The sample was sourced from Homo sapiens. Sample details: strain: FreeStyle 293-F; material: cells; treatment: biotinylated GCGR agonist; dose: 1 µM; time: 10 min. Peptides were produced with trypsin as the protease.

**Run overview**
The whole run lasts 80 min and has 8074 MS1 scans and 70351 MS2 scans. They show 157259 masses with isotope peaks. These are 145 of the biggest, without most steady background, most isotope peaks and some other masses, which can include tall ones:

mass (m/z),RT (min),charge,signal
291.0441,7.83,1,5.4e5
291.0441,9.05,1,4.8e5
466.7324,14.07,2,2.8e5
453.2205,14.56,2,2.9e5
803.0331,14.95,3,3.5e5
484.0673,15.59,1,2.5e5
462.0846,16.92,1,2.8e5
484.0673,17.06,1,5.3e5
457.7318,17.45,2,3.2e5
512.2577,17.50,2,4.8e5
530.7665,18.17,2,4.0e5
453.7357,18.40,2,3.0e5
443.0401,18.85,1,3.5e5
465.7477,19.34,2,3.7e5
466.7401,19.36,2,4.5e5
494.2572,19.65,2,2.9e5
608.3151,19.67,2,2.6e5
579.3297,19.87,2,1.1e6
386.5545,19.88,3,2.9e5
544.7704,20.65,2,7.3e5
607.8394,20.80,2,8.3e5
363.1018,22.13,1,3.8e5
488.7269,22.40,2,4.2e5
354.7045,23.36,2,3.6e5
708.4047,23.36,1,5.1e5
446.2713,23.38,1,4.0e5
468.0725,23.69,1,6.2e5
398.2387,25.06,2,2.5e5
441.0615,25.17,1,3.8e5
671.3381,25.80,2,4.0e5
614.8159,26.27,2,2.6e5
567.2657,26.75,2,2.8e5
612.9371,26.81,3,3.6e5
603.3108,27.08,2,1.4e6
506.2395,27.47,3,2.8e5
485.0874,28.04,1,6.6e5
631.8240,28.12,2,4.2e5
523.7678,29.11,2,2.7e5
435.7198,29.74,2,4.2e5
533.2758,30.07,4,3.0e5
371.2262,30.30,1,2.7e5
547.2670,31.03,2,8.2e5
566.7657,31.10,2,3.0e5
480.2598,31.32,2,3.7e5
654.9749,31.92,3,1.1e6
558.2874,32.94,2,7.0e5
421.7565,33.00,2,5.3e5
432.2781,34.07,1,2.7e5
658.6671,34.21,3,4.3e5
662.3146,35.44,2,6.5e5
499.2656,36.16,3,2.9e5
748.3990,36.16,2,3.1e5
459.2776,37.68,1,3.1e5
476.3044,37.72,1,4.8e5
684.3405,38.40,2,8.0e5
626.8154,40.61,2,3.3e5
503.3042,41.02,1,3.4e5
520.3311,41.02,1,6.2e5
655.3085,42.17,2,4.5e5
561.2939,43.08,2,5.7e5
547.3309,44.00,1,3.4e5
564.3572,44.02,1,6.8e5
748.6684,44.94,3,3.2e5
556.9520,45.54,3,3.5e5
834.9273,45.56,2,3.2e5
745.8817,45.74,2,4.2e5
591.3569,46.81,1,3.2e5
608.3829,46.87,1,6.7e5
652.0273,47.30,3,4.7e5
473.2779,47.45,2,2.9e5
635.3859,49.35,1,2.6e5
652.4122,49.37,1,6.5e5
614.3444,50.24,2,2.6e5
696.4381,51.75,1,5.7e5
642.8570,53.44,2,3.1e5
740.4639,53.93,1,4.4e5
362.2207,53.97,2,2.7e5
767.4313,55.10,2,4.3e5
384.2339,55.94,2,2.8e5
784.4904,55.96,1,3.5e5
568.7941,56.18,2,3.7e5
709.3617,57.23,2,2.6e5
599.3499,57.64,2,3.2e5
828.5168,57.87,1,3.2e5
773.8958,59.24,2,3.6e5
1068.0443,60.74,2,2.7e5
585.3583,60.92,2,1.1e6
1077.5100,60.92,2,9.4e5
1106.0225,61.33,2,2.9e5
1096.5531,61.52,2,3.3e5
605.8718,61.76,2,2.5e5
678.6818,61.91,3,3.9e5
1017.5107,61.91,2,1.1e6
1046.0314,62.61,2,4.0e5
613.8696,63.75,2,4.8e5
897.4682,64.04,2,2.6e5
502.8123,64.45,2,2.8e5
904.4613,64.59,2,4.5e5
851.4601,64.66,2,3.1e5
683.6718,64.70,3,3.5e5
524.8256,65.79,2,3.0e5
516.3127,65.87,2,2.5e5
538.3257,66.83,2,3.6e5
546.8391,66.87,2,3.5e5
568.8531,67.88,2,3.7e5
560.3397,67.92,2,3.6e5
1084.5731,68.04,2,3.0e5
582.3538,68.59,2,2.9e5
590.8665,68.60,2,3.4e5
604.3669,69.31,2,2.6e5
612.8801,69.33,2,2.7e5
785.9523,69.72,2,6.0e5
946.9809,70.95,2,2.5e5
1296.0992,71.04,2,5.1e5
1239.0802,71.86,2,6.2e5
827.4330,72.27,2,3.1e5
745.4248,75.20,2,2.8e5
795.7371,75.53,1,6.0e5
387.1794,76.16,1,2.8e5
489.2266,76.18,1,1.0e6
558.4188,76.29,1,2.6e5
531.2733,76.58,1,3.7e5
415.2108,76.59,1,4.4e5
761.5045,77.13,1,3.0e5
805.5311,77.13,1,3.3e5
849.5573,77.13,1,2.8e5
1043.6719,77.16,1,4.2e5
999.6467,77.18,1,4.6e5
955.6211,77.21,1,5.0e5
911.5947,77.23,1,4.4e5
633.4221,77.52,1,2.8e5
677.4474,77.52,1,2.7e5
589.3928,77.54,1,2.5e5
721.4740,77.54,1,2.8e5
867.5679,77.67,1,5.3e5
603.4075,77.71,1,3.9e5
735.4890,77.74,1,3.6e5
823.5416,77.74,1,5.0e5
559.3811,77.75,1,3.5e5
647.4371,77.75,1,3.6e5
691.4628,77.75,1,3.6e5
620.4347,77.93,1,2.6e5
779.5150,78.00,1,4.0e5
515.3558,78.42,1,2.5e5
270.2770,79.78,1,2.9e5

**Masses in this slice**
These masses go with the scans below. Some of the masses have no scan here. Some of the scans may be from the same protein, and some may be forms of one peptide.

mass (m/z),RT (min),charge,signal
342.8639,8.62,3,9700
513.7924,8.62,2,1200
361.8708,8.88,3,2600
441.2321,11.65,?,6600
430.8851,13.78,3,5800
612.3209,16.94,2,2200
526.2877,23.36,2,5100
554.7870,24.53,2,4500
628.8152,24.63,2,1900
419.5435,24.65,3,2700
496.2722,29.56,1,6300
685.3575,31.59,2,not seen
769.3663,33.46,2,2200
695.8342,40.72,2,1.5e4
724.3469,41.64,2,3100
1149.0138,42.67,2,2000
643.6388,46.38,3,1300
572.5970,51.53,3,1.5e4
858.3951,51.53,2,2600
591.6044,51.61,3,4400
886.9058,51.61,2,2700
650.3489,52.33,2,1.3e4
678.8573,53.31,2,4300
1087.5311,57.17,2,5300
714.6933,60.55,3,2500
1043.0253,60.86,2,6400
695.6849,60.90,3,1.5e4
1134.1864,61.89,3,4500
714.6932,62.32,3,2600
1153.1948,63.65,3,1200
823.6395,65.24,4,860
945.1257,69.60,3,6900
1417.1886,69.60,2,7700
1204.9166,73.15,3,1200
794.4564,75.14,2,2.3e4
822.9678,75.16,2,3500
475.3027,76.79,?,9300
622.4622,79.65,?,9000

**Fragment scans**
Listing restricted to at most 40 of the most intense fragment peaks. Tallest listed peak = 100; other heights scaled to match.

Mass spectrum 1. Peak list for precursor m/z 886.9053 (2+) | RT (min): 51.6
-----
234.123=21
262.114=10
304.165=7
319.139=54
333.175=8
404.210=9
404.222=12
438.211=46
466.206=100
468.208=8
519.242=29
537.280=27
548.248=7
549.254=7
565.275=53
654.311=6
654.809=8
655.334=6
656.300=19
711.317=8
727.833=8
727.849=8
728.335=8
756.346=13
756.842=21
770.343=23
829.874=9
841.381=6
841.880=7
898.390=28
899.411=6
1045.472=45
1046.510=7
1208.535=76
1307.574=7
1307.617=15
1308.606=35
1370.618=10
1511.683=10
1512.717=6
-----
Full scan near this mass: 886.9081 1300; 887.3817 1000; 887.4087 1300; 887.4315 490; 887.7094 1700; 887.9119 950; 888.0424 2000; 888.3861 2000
Peptide: [+57.0215]-GFGFVYFQNHDAADK [90%]
Source protein: Heterogeneous nuclear ribonucleoprotein A0 (HNRNPA0, Q13151)
Fragment ions: a2+ = 234.12; b2+ = 262.11; internal-GFV = 304.17; b3+ = 319.14; y3+ = 333.18; y4+ = 404.21; a4+ = 438.21; b4+ = 466.21; y5+ = 519.24; a5+ = 537.28; b5+ = 565.28; y11++ = 654.31; y11++ isotope = 654.81; y6+ = 656.30; y12++ = 727.83; b6+ = 728.34; b13++ = 756.35; b13++ isotope = 756.84; y7+ = 770.34; y14++ = 829.87; y8+ = 898.39; y9+ = 1045.47; y10+ = 1208.54; y11+ = 1307.62; b13+ = 1511.68

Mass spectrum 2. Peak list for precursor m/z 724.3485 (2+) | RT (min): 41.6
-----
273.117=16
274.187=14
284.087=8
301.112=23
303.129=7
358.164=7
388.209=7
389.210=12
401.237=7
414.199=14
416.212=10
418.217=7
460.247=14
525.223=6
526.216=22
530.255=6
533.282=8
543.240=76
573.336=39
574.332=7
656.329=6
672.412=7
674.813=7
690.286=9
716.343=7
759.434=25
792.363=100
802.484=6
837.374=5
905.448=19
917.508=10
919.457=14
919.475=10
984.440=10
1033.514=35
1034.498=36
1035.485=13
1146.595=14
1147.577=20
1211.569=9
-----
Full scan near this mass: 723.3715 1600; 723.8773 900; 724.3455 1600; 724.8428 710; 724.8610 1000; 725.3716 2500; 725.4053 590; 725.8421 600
Peptide: [+57.0215]-NELEIPGQYDGR [15%]; alternatively NE[+57.0215]LEIPGQYDGR [15%]
These differ only in where the modification sits.
Source protein: DNA-dependent protein kinase catalytic subunit (PRKDC, P78527), if the peptide is right
Fragment ions (top candidate): a2+ = 273.12; b2-NH3+ = 284.09; b2+ = 301.11; b3+ = 414.20; b4-H2O+ = 525.22; b4-NH3+ = 526.22; b4+ = 543.24; b5+ = 656.33; y7+ = 792.36; y8+ = 905.45; y9+ = 1034.50; y10+ = 1147.58

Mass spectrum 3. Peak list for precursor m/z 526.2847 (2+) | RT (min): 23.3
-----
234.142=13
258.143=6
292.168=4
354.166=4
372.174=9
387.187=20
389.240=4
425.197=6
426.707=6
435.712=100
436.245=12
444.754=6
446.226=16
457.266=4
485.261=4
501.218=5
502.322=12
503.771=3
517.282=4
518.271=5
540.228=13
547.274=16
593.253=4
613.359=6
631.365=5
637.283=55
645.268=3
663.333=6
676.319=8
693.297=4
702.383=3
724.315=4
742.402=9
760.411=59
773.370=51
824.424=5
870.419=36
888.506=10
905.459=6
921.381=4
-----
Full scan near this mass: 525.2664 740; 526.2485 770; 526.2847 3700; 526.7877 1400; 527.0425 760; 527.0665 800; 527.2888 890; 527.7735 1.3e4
Peptide: YKEELIEK [99%]
Source protein: Ribosomal protein uL24-like (RPL26L1, Q9UNX3)
Fragment ions: y2-H2O+ = 258.14; b2+ = 292.17; internal-EEL-H2O = 354.17; internal-EEL = 372.17; internal-KEE = 387.19; y3+ = 389.24; y7-NH3++ = 436.25; y7++ = 444.75; internal-EELI = 485.26; y4+ = 502.32; p-H2O++ = 517.28; y5-H2O+ = 613.36; y5+ = 631.37; b5+ = 663.33; y6-H2O+ = 742.40; y6+ = 760.41; y7+ = 888.51; b7+ = 905.46

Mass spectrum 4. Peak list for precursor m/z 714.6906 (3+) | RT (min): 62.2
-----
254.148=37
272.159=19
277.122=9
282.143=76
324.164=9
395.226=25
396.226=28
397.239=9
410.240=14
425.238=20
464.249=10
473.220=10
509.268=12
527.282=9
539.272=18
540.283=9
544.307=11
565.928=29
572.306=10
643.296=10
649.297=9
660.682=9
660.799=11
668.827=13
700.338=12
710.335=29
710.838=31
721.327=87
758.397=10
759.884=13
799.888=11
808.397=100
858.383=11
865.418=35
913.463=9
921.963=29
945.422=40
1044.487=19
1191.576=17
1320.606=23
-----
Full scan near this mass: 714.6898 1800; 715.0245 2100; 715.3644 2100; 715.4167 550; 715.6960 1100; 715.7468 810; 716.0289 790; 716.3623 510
Peptide: E[+57.0215]LLNPVVEFVSHPSTTC[+57.0215]R [35%]; alternatively [+57.0215]-ELLNPVVEFVSHPSTTC[+57.0215]R [20%]
These differ only in where the modification sits.
Source protein: DNA-dependent protein kinase catalytic subunit (PRKDC, P78527), if the peptide is right
Fragment ions (top candidate): a2+ = 272.16; b2-H2O+ = 282.14; internal-VSH = 324.16; b3-H2O+ = 395.23; internal-NPVV = 410.24; internal-PVVE = 425.24; y8++ = 473.22; b4-H2O+ = 509.27; b4+ = 527.28; internal-PVVEF = 572.31; y11++ = 660.80; y12++ = 710.34; y12++ isotope = 710.84; y6+ = 721.33; y13++ = 759.88; y14-NH3++ = 799.89; y14++ = 808.40; y7+ = 858.38; y15++ = 865.42; y16-NH3++ = 913.46; y16++ = 921.96; y8+ = 945.42; y9+ = 1044.49; y10+ = 1191.58; y11+ = 1320.61

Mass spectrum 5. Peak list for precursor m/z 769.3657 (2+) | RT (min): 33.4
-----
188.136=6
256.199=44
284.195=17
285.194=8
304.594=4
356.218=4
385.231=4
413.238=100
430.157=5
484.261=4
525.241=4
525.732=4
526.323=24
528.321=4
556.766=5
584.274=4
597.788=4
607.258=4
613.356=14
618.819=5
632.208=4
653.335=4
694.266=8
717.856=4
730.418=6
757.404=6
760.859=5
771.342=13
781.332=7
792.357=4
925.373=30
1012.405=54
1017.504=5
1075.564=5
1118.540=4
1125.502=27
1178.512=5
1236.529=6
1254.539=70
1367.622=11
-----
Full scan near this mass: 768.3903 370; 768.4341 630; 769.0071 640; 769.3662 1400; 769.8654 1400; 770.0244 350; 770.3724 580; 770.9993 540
Peptide: [+57.0215]-ILELSGSSSEDSEK [85%]
Source protein: DNA-dependent protein kinase catalytic subunit (PRKDC, P78527)
Fragment ions: a2+ = 256.20; b2+ = 284.20; internal-LEL = 356.22; b3+ = 413.24; b4+ = 526.32; y5+ = 607.26; b5+ = 613.36; b7+ = 757.40; p-NH3++ = 760.86; y7+ = 781.33; y9+ = 925.37; y10+ = 1012.41; y11+ = 1125.50; y12-H2O+ = 1236.53; y12+ = 1254.54; y13+ = 1367.62

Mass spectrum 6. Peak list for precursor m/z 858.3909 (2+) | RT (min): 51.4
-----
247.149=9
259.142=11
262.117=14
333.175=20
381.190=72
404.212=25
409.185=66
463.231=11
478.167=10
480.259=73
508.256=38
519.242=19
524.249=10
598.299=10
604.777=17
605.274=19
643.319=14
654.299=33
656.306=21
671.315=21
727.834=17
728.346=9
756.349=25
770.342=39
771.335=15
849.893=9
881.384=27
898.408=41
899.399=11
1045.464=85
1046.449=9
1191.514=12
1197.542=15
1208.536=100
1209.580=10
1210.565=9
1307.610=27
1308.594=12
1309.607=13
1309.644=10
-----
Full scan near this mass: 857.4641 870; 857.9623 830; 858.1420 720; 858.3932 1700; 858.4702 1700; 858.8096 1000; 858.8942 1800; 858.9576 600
Relative to scan 1, the neutral mass is about 57.03 Da lighter. Recurring here: scan 1's y5+, y6+, y7+, y8+, y9+, y10+, y11+ and y11++. Moved by the same mass, divided by the ion's charge: scan 1's b3+ to 262.12, b4+ to 409.19, b5+ to 508.26, b6+ to 671.32, b13++ to 727.83.
Peptide: GFGFVYFQNHDAADK [99%]
Source protein: Heterogeneous nuclear ribonucleoprotein A0 (HNRNPA0, Q13151)
Fragment ions: b3+ = 262.12; y3+ = 333.18; a4+ = 381.19; y4+ = 404.21; b4+ = 409.19; a5+ = 480.26; b5+ = 508.26; y5+ = 519.24; y10++ = 604.78; y10++ isotope = 605.27; a6+ = 643.32; y11++ = 654.30; y6+ = 656.31; b6+ = 671.32; b13++ = 727.83; y13++ = 756.35; y7+ = 770.34; p-NH3++ = 849.89; y8-NH3+ = 881.38; y8+ = 898.41; y9+ = 1045.46; y10-NH3+ = 1191.51; b10+ = 1197.54; y10+ = 1208.54; y11+ = 1307.61

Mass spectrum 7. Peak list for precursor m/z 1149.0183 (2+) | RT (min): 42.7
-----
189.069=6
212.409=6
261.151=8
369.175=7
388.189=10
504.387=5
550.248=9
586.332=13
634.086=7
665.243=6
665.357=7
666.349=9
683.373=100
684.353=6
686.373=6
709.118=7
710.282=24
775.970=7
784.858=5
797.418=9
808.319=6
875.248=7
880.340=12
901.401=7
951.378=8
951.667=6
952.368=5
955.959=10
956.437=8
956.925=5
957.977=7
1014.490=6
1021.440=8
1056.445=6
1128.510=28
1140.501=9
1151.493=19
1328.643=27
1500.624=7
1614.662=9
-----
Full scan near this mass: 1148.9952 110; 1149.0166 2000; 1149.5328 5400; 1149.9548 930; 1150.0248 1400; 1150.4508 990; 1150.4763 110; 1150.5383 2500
Peptide: [+57.0215]-SLEYC[+57.0215]STASIDSENPPDLNK [35%]
Source protein: DNA-dependent protein kinase catalytic subunit (PRKDC, P78527), if the peptide is right
Fragment ions: y2+ = 261.15; b3-H2O+ = 369.18; b4+ = 550.25; y6-H2O+ = 665.36; y6-NH3+ = 666.35; y6+ = 683.37; b5+ = 710.28; y7+ = 797.42; b7-H2O+ = 880.34; b8-H2O+ = 951.38; b9+ = 1056.45; y10+ = 1128.51; p-NH3++ = 1140.50; b10-H2O+ = 1151.49; y12+ = 1328.64; b13+ = 1500.62; b14+ = 1614.66

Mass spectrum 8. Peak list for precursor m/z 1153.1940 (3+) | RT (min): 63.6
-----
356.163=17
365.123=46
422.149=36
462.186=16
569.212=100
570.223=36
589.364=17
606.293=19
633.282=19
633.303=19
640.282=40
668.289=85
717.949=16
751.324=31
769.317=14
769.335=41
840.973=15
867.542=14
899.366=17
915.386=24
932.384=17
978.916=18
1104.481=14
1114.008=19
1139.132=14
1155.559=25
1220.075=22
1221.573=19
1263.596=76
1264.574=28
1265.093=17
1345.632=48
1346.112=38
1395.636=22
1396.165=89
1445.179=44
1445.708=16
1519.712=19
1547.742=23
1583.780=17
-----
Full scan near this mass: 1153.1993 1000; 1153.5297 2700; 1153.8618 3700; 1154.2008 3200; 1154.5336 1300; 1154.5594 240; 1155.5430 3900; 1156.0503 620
Peptide: [+57.0215]-C[+57.0215]FGFVTYSNVEEADAAMAASPHAVDGNTVELK [40%]
Source protein: Heterogeneous nuclear ribonucleoprotein A0 (HNRNPA0, Q13151), if the peptide is right
Fragment ions: b2+ = 365.12; b3+ = 422.15; b4+ = 569.21; y5+ = 589.36; b5+ = 668.29; b6-H2O+ = 751.32; b6+ = 769.34; b7+ = 932.38; y24++ = 1220.08; y25++ = 1263.60; y27++ = 1395.64; y28++ = 1445.18

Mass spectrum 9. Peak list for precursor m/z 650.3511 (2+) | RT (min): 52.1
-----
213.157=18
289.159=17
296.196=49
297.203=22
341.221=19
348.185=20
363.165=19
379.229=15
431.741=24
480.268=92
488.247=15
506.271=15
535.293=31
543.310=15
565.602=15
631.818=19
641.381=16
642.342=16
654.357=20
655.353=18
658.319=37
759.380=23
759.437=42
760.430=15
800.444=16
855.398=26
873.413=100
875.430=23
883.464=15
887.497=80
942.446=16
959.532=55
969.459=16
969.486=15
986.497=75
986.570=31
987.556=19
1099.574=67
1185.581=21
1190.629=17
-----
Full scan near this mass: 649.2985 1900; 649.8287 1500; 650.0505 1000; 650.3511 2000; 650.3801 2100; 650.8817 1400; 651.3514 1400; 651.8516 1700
Peptide: SLIINTFYSNK [99%]
Source protein: Heat shock protein HSP 90-beta (HSP90AB1, P08238) (or a close relative)
Fragment ions: b3-H2O+ = 296.20; internal-IIN = 341.22; y3+ = 348.19; internal-NTF = 363.17; y5+ = 658.32; y6+ = 759.38; y7-H2O+ = 855.40; y7+ = 873.41; y8-NH3+ = 969.46; y8+ = 986.50; y9+ = 1099.57

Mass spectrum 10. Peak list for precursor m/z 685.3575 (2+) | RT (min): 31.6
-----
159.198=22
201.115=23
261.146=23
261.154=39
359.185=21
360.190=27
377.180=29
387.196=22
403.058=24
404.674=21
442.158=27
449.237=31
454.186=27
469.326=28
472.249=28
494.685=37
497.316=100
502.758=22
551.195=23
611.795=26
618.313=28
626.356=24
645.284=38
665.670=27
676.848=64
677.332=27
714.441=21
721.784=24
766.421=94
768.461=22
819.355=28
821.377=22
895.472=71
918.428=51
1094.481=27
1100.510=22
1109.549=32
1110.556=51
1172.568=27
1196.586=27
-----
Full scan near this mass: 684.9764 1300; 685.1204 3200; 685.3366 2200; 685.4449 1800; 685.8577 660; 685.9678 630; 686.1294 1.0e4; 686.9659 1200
Peptide: none found

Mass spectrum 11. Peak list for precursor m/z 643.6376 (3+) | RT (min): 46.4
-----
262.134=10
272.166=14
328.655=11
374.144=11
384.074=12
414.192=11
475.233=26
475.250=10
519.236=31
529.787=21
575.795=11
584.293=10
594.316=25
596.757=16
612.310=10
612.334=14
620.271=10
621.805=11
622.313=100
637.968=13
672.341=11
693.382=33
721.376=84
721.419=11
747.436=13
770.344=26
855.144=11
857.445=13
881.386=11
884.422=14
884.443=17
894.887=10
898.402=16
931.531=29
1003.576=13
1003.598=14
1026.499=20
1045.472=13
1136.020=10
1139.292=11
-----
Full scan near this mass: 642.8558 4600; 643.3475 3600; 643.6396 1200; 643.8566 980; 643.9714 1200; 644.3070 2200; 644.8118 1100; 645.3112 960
Compared with scan 1, the neutral mass is about 156.09 Da heavier. Recurring here: scan 1's y5+, y7+, y8+ and y9+. Shifted by that mass: scan 1's b3+ to 475.23 (b4+ here), b4+ to 622.31 (b5+ here), b5+ to 721.38 (b6+ here), b6+ to 884.44 (b7+ here).
Peptide: [+57.0215]-RGFGFVYFQNHDAADK [70%]
Source protein: Heterogeneous nuclear ribonucleoprotein A0 (HNRNPA0, Q13151), if the peptide is right
Fragment ions: y6++ = 328.66; b4+ = 475.23; y5+ = 519.24; a5+ = 594.32; b5+ = 622.31; p-NH3+++ = 637.97; a6+ = 693.38; b6+ = 721.38; y7+ = 770.34; y8-NH3+ = 881.39; b7+ = 884.44; y8+ = 898.40; y9+ = 1045.47

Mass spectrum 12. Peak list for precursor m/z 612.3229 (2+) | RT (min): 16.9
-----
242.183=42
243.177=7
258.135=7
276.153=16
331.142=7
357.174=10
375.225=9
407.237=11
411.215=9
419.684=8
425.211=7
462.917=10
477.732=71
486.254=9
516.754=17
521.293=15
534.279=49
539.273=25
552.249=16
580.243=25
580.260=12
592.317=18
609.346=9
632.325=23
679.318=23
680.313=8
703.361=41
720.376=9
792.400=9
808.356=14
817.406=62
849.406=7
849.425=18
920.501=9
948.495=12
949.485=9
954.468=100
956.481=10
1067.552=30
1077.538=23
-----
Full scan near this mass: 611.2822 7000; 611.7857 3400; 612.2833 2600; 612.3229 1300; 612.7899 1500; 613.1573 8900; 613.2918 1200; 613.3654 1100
Peptide: [+57.0215]-VLHNAQEVEK [85%]
Source protein: DNA ligase 3 (LIG3, P49916)
Fragment ions: a2+ = 242.18; y2+ = 276.15; y3+ = 375.23; b3+ = 407.24; b7++ = 425.21; y8++ = 477.73; y4-H2O+ = 486.25; b4+ = 521.29; y9++ = 534.28; b9++ = 539.27; b5+ = 592.32; y5+ = 632.33; y6+ = 703.36; b6+ = 720.38; y7+ = 817.41; b7+ = 849.43; a8+ = 920.50; b8+ = 948.50; y8+ = 954.47; y9+ = 1067.55; b9+ = 1077.54

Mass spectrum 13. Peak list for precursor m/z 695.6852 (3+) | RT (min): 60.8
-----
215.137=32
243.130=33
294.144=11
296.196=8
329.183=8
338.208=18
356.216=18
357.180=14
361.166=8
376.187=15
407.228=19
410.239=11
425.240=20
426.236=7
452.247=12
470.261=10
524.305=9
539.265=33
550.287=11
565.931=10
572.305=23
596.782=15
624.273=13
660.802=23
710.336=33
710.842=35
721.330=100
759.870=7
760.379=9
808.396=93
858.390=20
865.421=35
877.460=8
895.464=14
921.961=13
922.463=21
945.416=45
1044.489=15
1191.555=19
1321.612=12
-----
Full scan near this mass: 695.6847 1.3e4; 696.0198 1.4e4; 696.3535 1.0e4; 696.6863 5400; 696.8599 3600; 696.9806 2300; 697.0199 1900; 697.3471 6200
Peptide: ELLNPVVEFVSHPSTTC[+57.0215]R [99%]
Source protein: DNA-dependent protein kinase catalytic subunit (PRKDC, P78527)
Fragment ions: a2+ = 215.14; b2+ = 243.13; internal-PVV = 296.20; b3-H2O+ = 338.21; b3+ = 356.22; y6++ = 361.17; internal-VEF = 376.19; internal-NPVV = 410.24; internal-PVVE = 425.24; b4-H2O+ = 452.25; b4+ = 470.26; b5-NH3+ = 550.29; internal-PVVEF = 572.31; y5+ = 624.27; y11++ = 660.80; y12++ = 710.34; y12++ isotope = 710.84; y6+ = 721.33; y13++ = 759.87; y14++ = 808.40; y7+ = 858.39; y15++ = 865.42; b8-NH3+ = 877.46; y16++ = 921.96; y16++ isotope = 922.46; y8+ = 945.42; y9+ = 1044.49; y10+ = 1191.56

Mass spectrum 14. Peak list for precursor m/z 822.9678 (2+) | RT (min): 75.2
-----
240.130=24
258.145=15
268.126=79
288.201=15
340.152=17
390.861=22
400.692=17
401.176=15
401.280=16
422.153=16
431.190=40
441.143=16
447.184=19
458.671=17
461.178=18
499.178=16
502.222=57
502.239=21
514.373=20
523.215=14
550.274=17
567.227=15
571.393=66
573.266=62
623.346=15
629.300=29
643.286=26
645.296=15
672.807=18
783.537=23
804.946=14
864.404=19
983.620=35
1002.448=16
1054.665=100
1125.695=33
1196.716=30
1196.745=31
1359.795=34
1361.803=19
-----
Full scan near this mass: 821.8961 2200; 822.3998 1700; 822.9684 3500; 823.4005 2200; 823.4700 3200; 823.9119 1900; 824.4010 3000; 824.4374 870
Peptide: E[+57.0215]VYAAAAEVLGLILR [35%]; alternatively [+57.0215]-EVYAAAAEVLGLILR [20%]
These differ only in where the modification sits.
Source protein: DNA-dependent protein kinase catalytic subunit (PRKDC, P78527), if the peptide is right
Fragment ions (top candidate): a2+ = 258.15; b2-H2O+ = 268.13; y2+ = 288.20; y3+ = 401.28; b3-H2O+ = 431.19; b4-H2O+ = 502.22; y4+ = 514.37; y5+ = 571.39; b5-H2O+ = 573.27; y7+ = 783.54; y9+ = 983.62; y10+ = 1054.67; y11+ = 1125.70; y12+ = 1196.75; y13+ = 1359.80

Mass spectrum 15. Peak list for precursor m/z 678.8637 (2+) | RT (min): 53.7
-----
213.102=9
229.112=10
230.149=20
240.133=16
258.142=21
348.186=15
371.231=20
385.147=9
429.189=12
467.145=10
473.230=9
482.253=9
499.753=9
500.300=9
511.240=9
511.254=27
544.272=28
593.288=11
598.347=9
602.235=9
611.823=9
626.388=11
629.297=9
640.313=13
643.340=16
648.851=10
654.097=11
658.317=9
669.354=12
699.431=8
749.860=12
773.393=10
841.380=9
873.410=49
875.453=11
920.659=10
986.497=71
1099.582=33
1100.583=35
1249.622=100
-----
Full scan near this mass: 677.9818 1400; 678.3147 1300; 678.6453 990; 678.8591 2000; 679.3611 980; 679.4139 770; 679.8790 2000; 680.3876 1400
Relative to scan 9, the neutral mass is about 57.03 Da heavier. The peaks in common include that scan's y3+, y5+, y7+, y8+ and y9+.
Peptide: [+57.0215]-SLIINTFYSNK [70%]
Source protein: Heat shock protein HSP 90-beta (HSP90AB1, P08238) (or a close relative), if the peptide is right
Fragment ions: a2+ = 230.15; b2-H2O+ = 240.13; b2+ = 258.14; y3+ = 348.19; b3+ = 371.23; y4+ = 511.25; b5+ = 598.35; y5-H2O+ = 640.31; y5+ = 658.32; y7+ = 873.41; y8+ = 986.50; y9+ = 1099.58; y9+ isotope = 1100.58

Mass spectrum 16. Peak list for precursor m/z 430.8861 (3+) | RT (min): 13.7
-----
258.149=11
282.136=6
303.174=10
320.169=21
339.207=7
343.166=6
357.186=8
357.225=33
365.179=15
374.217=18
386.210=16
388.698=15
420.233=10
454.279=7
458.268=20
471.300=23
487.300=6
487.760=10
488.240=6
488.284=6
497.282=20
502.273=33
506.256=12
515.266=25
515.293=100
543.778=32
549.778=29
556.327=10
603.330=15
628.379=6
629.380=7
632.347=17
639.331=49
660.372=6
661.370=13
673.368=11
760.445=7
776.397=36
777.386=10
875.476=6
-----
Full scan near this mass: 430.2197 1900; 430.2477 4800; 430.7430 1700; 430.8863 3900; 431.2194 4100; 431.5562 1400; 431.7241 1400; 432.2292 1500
Peptide: none found

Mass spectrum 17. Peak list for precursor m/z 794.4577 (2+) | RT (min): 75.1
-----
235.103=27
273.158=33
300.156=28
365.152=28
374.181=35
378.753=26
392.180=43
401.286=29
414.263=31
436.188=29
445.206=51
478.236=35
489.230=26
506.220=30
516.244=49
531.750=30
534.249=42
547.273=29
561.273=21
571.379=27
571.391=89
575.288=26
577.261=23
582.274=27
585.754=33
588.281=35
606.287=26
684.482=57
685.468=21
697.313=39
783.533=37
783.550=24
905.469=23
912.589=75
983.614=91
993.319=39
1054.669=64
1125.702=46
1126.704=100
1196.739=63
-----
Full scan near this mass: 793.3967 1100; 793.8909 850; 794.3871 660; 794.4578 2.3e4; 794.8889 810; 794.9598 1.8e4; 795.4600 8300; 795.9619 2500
Peptide: EVYAAAAEVLGLILR [99%]
Source protein: DNA-dependent protein kinase catalytic subunit (PRKDC, P78527)
Fragment ions: internal-AEV = 300.16; b3+ = 392.18; y3+ = 401.29; b4-H2O+ = 445.21; b5-H2O+ = 516.24; b5+ = 534.25; y5+ = 571.39; y6+ = 684.48; y7+ = 783.55; y8+ = 912.59; y9+ = 983.61; y10+ = 1054.67; y11+ = 1125.70; y12+ = 1196.74

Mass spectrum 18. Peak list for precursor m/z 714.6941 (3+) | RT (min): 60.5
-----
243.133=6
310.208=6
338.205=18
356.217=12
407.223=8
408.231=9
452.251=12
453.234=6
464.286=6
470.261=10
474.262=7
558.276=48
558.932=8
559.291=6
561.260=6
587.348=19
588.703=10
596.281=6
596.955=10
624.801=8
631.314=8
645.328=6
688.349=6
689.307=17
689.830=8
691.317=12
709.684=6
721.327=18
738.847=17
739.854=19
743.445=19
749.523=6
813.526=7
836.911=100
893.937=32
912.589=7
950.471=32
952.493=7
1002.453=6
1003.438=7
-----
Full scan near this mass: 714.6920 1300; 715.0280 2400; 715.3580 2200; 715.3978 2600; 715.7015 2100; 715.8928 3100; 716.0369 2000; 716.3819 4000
Peptide: ELLNPVVEFVSH[+57.0215]PSTTC[+57.0215]R [35%]
Source protein: DNA-dependent protein kinase catalytic subunit (PRKDC, P78527), if the peptide is right
Fragment ions: b2+ = 243.13; b3-H2O+ = 338.21; b3+ = 356.22; b4-H2O+ = 452.25; b4-NH3+ = 453.23; b4+ = 470.26; y10++ = 624.80; y11++ = 689.31; y6+ = 721.33; y12++ = 738.85; y14++ = 836.91; y15++ = 893.94; y16++ = 950.47; y8+ = 1002.45

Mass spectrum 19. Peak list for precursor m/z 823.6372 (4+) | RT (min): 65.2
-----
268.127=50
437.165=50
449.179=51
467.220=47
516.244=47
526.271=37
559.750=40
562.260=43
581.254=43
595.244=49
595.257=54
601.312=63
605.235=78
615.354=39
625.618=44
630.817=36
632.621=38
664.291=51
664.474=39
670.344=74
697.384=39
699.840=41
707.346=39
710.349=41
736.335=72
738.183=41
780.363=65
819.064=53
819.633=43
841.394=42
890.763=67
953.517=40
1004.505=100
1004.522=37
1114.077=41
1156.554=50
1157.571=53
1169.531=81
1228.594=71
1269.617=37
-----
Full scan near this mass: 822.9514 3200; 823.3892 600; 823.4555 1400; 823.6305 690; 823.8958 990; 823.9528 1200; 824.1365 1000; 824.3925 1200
Peptide: SSFDWLTGSSTDPLVDH[+57.0215]TSPSSDSLLFAHK [30%]; alternatively SSFDWLTGSSTDPLVD[+57.0215]HTSPSSDSLLFAHK [5%]
These differ only in where the modification sits.
Source protein: DNA-dependent protein kinase catalytic subunit (PRKDC, P78527), if the peptide is right
Fragment ions (top candidate): b4+ = 437.17; internal-FDW = 449.18; internal-DWLT = 516.24; internal-FDWL = 562.26; y11++ = 601.31; b5-H2O+ = 605.24; y5+ = 615.35; b6+ = 736.34; y23+++ = 819.06; y15-NH3++ = 841.39; y18++ = 1004.51; b11+ = 1169.53; y24-H2O++ = 1269.62

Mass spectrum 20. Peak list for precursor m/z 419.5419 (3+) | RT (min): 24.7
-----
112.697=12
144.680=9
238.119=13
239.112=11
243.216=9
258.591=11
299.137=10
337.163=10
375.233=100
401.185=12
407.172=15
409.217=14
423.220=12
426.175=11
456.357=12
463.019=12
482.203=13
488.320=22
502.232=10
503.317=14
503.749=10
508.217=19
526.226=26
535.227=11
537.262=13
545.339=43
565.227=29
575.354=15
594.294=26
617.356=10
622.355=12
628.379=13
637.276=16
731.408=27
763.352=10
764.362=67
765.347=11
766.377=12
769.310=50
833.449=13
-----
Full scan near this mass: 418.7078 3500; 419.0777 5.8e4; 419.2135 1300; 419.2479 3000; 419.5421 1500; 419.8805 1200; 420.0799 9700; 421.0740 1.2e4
Peptide: SEAHTADGISIR [90%]
Source protein: DNA ligase 3 (LIG3, P49916)
Fragment ions: internal-HT = 239.11; b6++ = 299.14; y3+ = 375.23; b4-H2O+ = 407.17; y4+ = 488.32; b5-H2O+ = 508.22; b5+ = 526.23; y5+ = 545.34; y7+ = 731.41; b8+ = 769.31

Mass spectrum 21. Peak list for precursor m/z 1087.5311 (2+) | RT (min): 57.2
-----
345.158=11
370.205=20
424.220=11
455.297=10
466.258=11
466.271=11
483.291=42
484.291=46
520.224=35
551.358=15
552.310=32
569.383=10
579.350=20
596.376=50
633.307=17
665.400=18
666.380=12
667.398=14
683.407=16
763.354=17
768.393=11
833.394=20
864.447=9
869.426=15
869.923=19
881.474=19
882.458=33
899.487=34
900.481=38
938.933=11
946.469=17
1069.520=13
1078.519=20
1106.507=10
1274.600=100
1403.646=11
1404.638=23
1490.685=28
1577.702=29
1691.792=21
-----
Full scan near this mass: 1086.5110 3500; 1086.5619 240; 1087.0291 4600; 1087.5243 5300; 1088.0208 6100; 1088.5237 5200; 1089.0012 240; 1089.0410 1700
Peptide: IIANALSSEPAC[+57.0215]LAEIEEDK isolated at M+1 [90%]
Source protein: DNA-dependent protein kinase catalytic subunit (PRKDC, P78527)
Fragment ions: internal-AC[+57.0215]L = 345.16; a5+ = 455.30; b5-NH3+ = 466.27; b5+ = 483.29; y4+ = 520.22; b6-NH3+ = 579.35; b6+ = 596.38; y5+ = 633.31; b7-H2O+ = 665.40; b7-NH3+ = 666.38; b7+ = 683.41; y7+ = 833.39; b9-H2O+ = 881.47; b9-NH3+ = 882.46; b9+ = 899.49; y8+ = 946.47; p-NH3++ = 1078.52; y9+ = 1106.51; y11+ = 1274.60; y12+ = 1403.65; y12+ isotope = 1404.64; y13+ = 1490.69; y14+ = 1577.70

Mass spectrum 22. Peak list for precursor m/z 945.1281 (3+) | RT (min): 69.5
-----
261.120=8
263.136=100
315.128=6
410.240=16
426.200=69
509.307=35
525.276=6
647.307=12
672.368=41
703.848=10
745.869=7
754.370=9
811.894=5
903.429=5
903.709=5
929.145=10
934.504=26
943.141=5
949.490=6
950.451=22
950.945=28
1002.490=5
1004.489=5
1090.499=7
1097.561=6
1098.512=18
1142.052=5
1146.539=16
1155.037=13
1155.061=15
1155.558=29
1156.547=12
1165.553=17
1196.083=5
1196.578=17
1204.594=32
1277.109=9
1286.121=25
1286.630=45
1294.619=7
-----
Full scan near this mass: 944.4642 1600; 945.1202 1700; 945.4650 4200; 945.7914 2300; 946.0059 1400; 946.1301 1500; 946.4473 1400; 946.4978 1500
Peptide: DQAVAVQHSVEEITDNYPQAIVYPF [90%]
Source protein: DNA-dependent protein kinase catalytic subunit (PRKDC, P78527)
Fragment ions: y2+ = 263.14; b3+ = 315.13; internal-PQAI = 410.24; y3+ = 426.20; internal-PQAIV = 509.31; y4+ = 525.28; b12++ = 647.31; internal-PQAIVY = 672.37; b13++ = 703.85; b14-NH3++ = 745.87; b14++ = 754.37; b15++ = 811.89; y8+ = 934.50; b17++ = 950.45; b17++ isotope = 950.95; y9+ = 1097.56; b20++ = 1098.51; b11-H2O+ = 1146.54; b21++ = 1155.06; b21++ isotope = 1155.56; b22-NH3++ = 1196.08; b22++ = 1204.59; b23-H2O++ = 1277.11; b23++ = 1286.12; y23-H2O++ = 1286.63

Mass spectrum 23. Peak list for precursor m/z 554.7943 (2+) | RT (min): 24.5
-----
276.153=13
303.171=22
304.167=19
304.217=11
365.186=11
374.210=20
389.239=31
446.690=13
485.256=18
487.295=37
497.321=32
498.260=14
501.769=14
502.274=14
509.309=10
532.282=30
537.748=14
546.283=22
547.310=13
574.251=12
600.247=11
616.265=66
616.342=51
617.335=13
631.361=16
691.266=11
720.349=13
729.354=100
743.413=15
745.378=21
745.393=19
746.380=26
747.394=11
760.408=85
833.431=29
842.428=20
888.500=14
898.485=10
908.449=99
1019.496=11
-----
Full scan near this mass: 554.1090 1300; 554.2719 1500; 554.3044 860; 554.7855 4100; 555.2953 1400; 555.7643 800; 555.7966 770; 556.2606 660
Compared with scan 3, the neutral mass is about 57.02 Da heavier. The peaks in common include that scan's y3+, y5+, y6+ and y7+. Shifted by that mass: that scan's b5+ to 720.35.
Peptide: [+57.0215]-YKEELIEK [80%]
Source protein: Ribosomal protein uL24-like (RPL26L1, Q9UNX3), if the peptide is right
Fragment ions: y2+ = 276.15; y3+ = 389.24; internal-EELI = 485.26; p-NH3++ = 546.28; y5+ = 631.36; b5+ = 720.35; y6+ = 760.41; b6+ = 833.43; y7+ = 888.50

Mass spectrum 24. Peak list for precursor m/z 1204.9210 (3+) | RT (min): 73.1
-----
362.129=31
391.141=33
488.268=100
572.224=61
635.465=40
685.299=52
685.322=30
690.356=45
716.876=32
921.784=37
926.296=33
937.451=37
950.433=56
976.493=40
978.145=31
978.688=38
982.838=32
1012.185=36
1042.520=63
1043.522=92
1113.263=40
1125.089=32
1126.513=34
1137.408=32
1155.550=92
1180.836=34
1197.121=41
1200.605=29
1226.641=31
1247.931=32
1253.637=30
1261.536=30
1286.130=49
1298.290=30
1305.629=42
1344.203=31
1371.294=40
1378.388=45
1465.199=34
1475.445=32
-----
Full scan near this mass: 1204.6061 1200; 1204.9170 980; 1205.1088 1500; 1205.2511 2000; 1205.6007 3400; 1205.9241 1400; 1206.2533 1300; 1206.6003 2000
Relative to scan 22, the neutral mass is about 779.38 Da heavier. The peaks in common include that scan's b17++ and b23++. Moved by the same mass: that scan's y2+ to 1042.52 (y9+ here).
Peptide: DQAVAVQHSVEEITDNYPQAIVYPFIISSESY [60%]
Source protein: DNA-dependent protein kinase catalytic subunit (PRKDC, P78527), if the peptide is right
Fragment ions: y5+ = 572.22; y6+ = 685.30; b17++ = 950.43; y9+ = 1042.52; b23++ = 1286.13

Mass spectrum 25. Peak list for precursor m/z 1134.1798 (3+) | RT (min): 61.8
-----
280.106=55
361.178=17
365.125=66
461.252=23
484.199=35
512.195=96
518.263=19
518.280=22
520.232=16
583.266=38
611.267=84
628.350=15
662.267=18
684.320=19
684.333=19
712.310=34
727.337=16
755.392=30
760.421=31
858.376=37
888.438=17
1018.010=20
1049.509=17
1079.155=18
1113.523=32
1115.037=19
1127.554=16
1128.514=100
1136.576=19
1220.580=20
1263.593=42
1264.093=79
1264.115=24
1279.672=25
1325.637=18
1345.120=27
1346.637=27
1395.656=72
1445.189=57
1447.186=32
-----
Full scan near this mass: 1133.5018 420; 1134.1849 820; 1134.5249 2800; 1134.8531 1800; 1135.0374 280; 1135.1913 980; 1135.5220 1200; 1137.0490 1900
Peptide: C[+57.0215]FGFVTYSNVEEADAAMAASPHAVDGNTVELK [90%]
Source protein: Heterogeneous nuclear ribonucleoprotein A0 (HNRNPA0, Q13151)
Fragment ions: a2+ = 280.11; b3+ = 365.13; a4+ = 484.20; b4+ = 512.20; a5+ = 583.27; b5+ = 611.27; a6+ = 684.32; b6+ = 712.31; y7+ = 760.42; y22++ = 1113.52; p-NH3+++ = 1128.51; y25++ = 1263.59; y25++ isotope = 1264.09; y12+ = 1279.67; y26++ = 1345.12; y27++ = 1395.66; y28++ = 1445.19

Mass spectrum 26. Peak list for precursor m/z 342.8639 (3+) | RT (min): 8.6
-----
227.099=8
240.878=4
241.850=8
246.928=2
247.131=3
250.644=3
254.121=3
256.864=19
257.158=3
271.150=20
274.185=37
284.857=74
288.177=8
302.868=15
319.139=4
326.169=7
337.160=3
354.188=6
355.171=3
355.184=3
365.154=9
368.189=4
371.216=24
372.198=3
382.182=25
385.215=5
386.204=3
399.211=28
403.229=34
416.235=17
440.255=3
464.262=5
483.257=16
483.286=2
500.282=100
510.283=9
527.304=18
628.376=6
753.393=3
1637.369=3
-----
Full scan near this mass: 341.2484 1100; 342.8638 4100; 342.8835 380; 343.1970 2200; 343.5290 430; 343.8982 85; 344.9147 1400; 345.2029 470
Peptide: RNQKPEVR [99%]
Source protein: Large ribosomal subunit protein eL24 (RPL24, P83731)
Fragment ions: y4++ = 250.64; b2-NH3+ = 254.12; y2-NH3+ = 257.16; b2+ = 271.15; y2+ = 274.19; internal-PEV = 326.17; a3+ = 371.22; b3-NH3+ = 382.18; y3-H2O+ = 385.22; y3-NH3+ = 386.20; b3+ = 399.21; y3+ = 403.23; y4-NH3+ = 483.26; y4+ = 500.28; b4-NH3+ = 510.28; b4+ = 527.30; y5+ = 628.38; b6+ = 753.39

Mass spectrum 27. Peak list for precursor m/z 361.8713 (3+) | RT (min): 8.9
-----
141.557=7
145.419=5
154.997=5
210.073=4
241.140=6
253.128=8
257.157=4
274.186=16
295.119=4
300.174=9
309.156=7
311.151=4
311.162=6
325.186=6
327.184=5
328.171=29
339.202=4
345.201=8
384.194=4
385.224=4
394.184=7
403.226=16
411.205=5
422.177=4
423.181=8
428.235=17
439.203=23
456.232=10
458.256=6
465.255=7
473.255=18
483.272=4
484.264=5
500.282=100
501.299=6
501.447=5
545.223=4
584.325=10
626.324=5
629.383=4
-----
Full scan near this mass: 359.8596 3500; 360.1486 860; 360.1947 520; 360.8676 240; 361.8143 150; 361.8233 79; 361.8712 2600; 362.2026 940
Compared with scan 26, the neutral mass is about 57.02 Da heavier. Recurring here: that scan's y2+, y3+ and y4+. Moved by the same mass: scan 26's b2+ to 328.17, b3+ to 456.23, b4+ to 584.33.
Peptide: [+57.0215]-RNQKPEVR [70%]
Source protein: Large ribosomal subunit protein eL24 (RPL24, P83731), if the peptide is right
Fragment ions: y2-NH3+ = 257.16; y2+ = 274.19; a2+ = 300.17; b2-NH3+ = 311.15; b2+ = 328.17; y3-H2O+ = 385.22; y3+ = 403.23; a3+ = 428.24; b3-NH3+ = 439.20; b3+ = 456.23; y4+ = 500.28; b4+ = 584.33

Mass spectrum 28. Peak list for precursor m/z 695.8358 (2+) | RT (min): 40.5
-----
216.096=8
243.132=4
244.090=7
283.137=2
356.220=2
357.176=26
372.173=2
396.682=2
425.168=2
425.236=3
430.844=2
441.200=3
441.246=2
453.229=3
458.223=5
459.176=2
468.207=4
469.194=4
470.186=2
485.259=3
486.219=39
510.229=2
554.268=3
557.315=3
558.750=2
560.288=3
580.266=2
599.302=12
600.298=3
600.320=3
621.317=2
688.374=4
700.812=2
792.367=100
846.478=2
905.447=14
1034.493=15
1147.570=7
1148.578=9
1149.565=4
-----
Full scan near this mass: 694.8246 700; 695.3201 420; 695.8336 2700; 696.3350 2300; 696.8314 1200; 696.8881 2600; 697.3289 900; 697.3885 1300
Peptide: NELEIPGQYDGR [90%]
Source protein: DNA-dependent protein kinase catalytic subunit (PRKDC, P78527)
Fragment ions: a2+ = 216.10; internal-EL = 243.13; b2+ = 244.09; internal-LEI = 356.22; b3+ = 357.18; y7++ = 396.68; y8++ = 453.23; a4+ = 458.22; b4-H2O+ = 468.21; b4-NH3+ = 469.19; internal-ELEI = 485.26; b4+ = 486.22; y4+ = 510.23; b5+ = 599.30; y7+ = 792.37; y8+ = 905.45; y9+ = 1034.49; y10+ = 1147.57; y10+ isotope = 1148.58

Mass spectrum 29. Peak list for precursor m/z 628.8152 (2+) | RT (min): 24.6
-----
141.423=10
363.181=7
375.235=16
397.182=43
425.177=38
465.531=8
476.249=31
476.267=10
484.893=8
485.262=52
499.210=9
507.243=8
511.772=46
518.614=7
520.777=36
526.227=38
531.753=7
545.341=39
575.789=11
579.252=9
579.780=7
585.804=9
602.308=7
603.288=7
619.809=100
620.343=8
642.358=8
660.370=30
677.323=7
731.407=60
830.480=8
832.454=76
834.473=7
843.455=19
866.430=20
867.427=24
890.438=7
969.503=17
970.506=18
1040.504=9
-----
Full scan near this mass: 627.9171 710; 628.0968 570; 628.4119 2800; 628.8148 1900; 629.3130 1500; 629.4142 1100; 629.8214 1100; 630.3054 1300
Same neutral mass as scan 20, at another charge and at about the same time. Shared peaks include scan 20's b5+, y3+, y5+ and y7+.
Peptide: SEAHTADGISIR [99%]
Source protein: DNA ligase 3 (LIG3, P49916)
Fragment ions: y3+ = 375.24; a4+ = 397.18; b4+ = 425.18; y9-H2O++ = 476.25; y9++ = 485.26; y10-H2O++ = 511.77; y10++ = 520.78; b5+ = 526.23; y5+ = 545.34; b6-H2O+ = 579.25; p-H2O++ = 619.81; y6-H2O+ = 642.36; y6+ = 660.37; y7+ = 731.41; y8+ = 832.45; y9+ = 969.50; y9+ isotope = 970.51

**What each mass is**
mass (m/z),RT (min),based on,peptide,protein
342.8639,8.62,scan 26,RNQKPEVR,RPL24
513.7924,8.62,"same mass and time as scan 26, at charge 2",RNQKPEVR,RPL24
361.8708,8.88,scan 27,[+57.0215]-RNQKPEVR (uncertain),"RPL24, if the peptide is right"
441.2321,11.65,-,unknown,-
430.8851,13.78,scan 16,unknown,-
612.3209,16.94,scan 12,[+57.0215]-VLHNAQEVEK,LIG3
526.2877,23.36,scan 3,YKEELIEK,RPL26L1
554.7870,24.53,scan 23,[+57.0215]-YKEELIEK (uncertain),"RPL26L1, if the peptide is right"
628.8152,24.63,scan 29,SEAHTADGISIR,LIG3
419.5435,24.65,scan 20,SEAHTADGISIR,LIG3
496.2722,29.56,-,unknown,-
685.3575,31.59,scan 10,unknown,-
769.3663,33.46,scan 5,[+57.0215]-ILELSGSSSEDSEK,PRKDC
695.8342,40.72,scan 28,NELEIPGQYDGR,PRKDC
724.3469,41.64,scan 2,[+57.0215]-NELEIPGQYDGR (only a guess),"PRKDC, if the peptide is right"
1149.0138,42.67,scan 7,[+57.0215]-SLEYC[+57.0215]STASIDSENPPDLNK (only a guess),"PRKDC, if the peptide is right"
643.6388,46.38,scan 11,[+57.0215]-RGFGFVYFQNHDAADK (uncertain),"HNRNPA0, if the peptide is right"
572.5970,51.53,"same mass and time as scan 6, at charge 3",GFGFVYFQNHDAADK,HNRNPA0
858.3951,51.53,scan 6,GFGFVYFQNHDAADK,HNRNPA0
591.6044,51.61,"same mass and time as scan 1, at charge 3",[+57.0215]-GFGFVYFQNHDAADK,HNRNPA0
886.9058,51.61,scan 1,[+57.0215]-GFGFVYFQNHDAADK,HNRNPA0
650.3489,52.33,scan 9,SLIINTFYSNK,HSP90AB1 (or a close relative)
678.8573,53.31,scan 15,[+57.0215]-SLIINTFYSNK (uncertain),"HSP90AB1 (or a close relative), if the peptide is right"
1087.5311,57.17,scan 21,IIANALSSEPAC[+57.0215]LAEIEEDK isolated at M+1,PRKDC
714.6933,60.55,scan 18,ELLNPVVEFVSH[+57.0215]PSTTC[+57.0215]R (only a guess),"PRKDC, if the peptide is right"
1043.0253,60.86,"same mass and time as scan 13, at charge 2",ELLNPVVEFVSHPSTTC[+57.0215]R,PRKDC
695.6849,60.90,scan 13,ELLNPVVEFVSHPSTTC[+57.0215]R,PRKDC
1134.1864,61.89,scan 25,C[+57.0215]FGFVTYSNVEEADAAMAASPHAVDGNTVELK,HNRNPA0
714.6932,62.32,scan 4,E[+57.0215]LLNPVVEFVSHPSTTC[+57.0215]R (only a guess),"PRKDC, if the peptide is right"
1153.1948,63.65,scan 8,[+57.0215]-C[+57.0215]FGFVTYSNVEEADAAMAASPHAVDGNTVELK (only a guess),"HNRNPA0, if the peptide is right"
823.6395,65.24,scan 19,SSFDWLTGSSTDPLVDH[+57.0215]TSPSSDSLLFAHK (only a guess),"PRKDC, if the peptide is right"
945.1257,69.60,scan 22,DQAVAVQHSVEEITDNYPQAIVYPF,PRKDC
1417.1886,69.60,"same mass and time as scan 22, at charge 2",DQAVAVQHSVEEITDNYPQAIVYPF,PRKDC
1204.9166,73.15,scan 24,DQAVAVQHSVEEITDNYPQAIVYPFIISSESY (uncertain),"PRKDC, if the peptide is right"
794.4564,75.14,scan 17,EVYAAAAEVLGLILR,PRKDC
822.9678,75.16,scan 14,E[+57.0215]VYAAAAEVLGLILR (only a guess),"PRKDC, if the peptide is right"
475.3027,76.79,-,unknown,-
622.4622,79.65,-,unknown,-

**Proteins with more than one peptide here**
- Scans 1, 6 and 25: 2 peptides of Heterogeneous nuclear ribonucleoprotein A0 (HNRNPA0, Q13151). These scans cover residues 49-80 and 140-154 of its 305 residues. Scans 8 and 11 may belong here too.
- Scans 5, 13, 17, 21, 22 and 28: 6 peptides of DNA-dependent protein kinase catalytic subunit (PRKDC, P78527). These scans cover residues 2314-2328, 2453-2470, 3336-3355, 3359-3372, 3509-3533 and 3697-3708 of its 4128 residues. Scans 2, 4, 7, 14, 18, 19 and 24 may belong here too.
- Scans 12, 20 and 29: 2 peptides of DNA ligase 3 (LIG3, P49916). These scans cover residues 454-463 and 792-803 of its 1009 residues.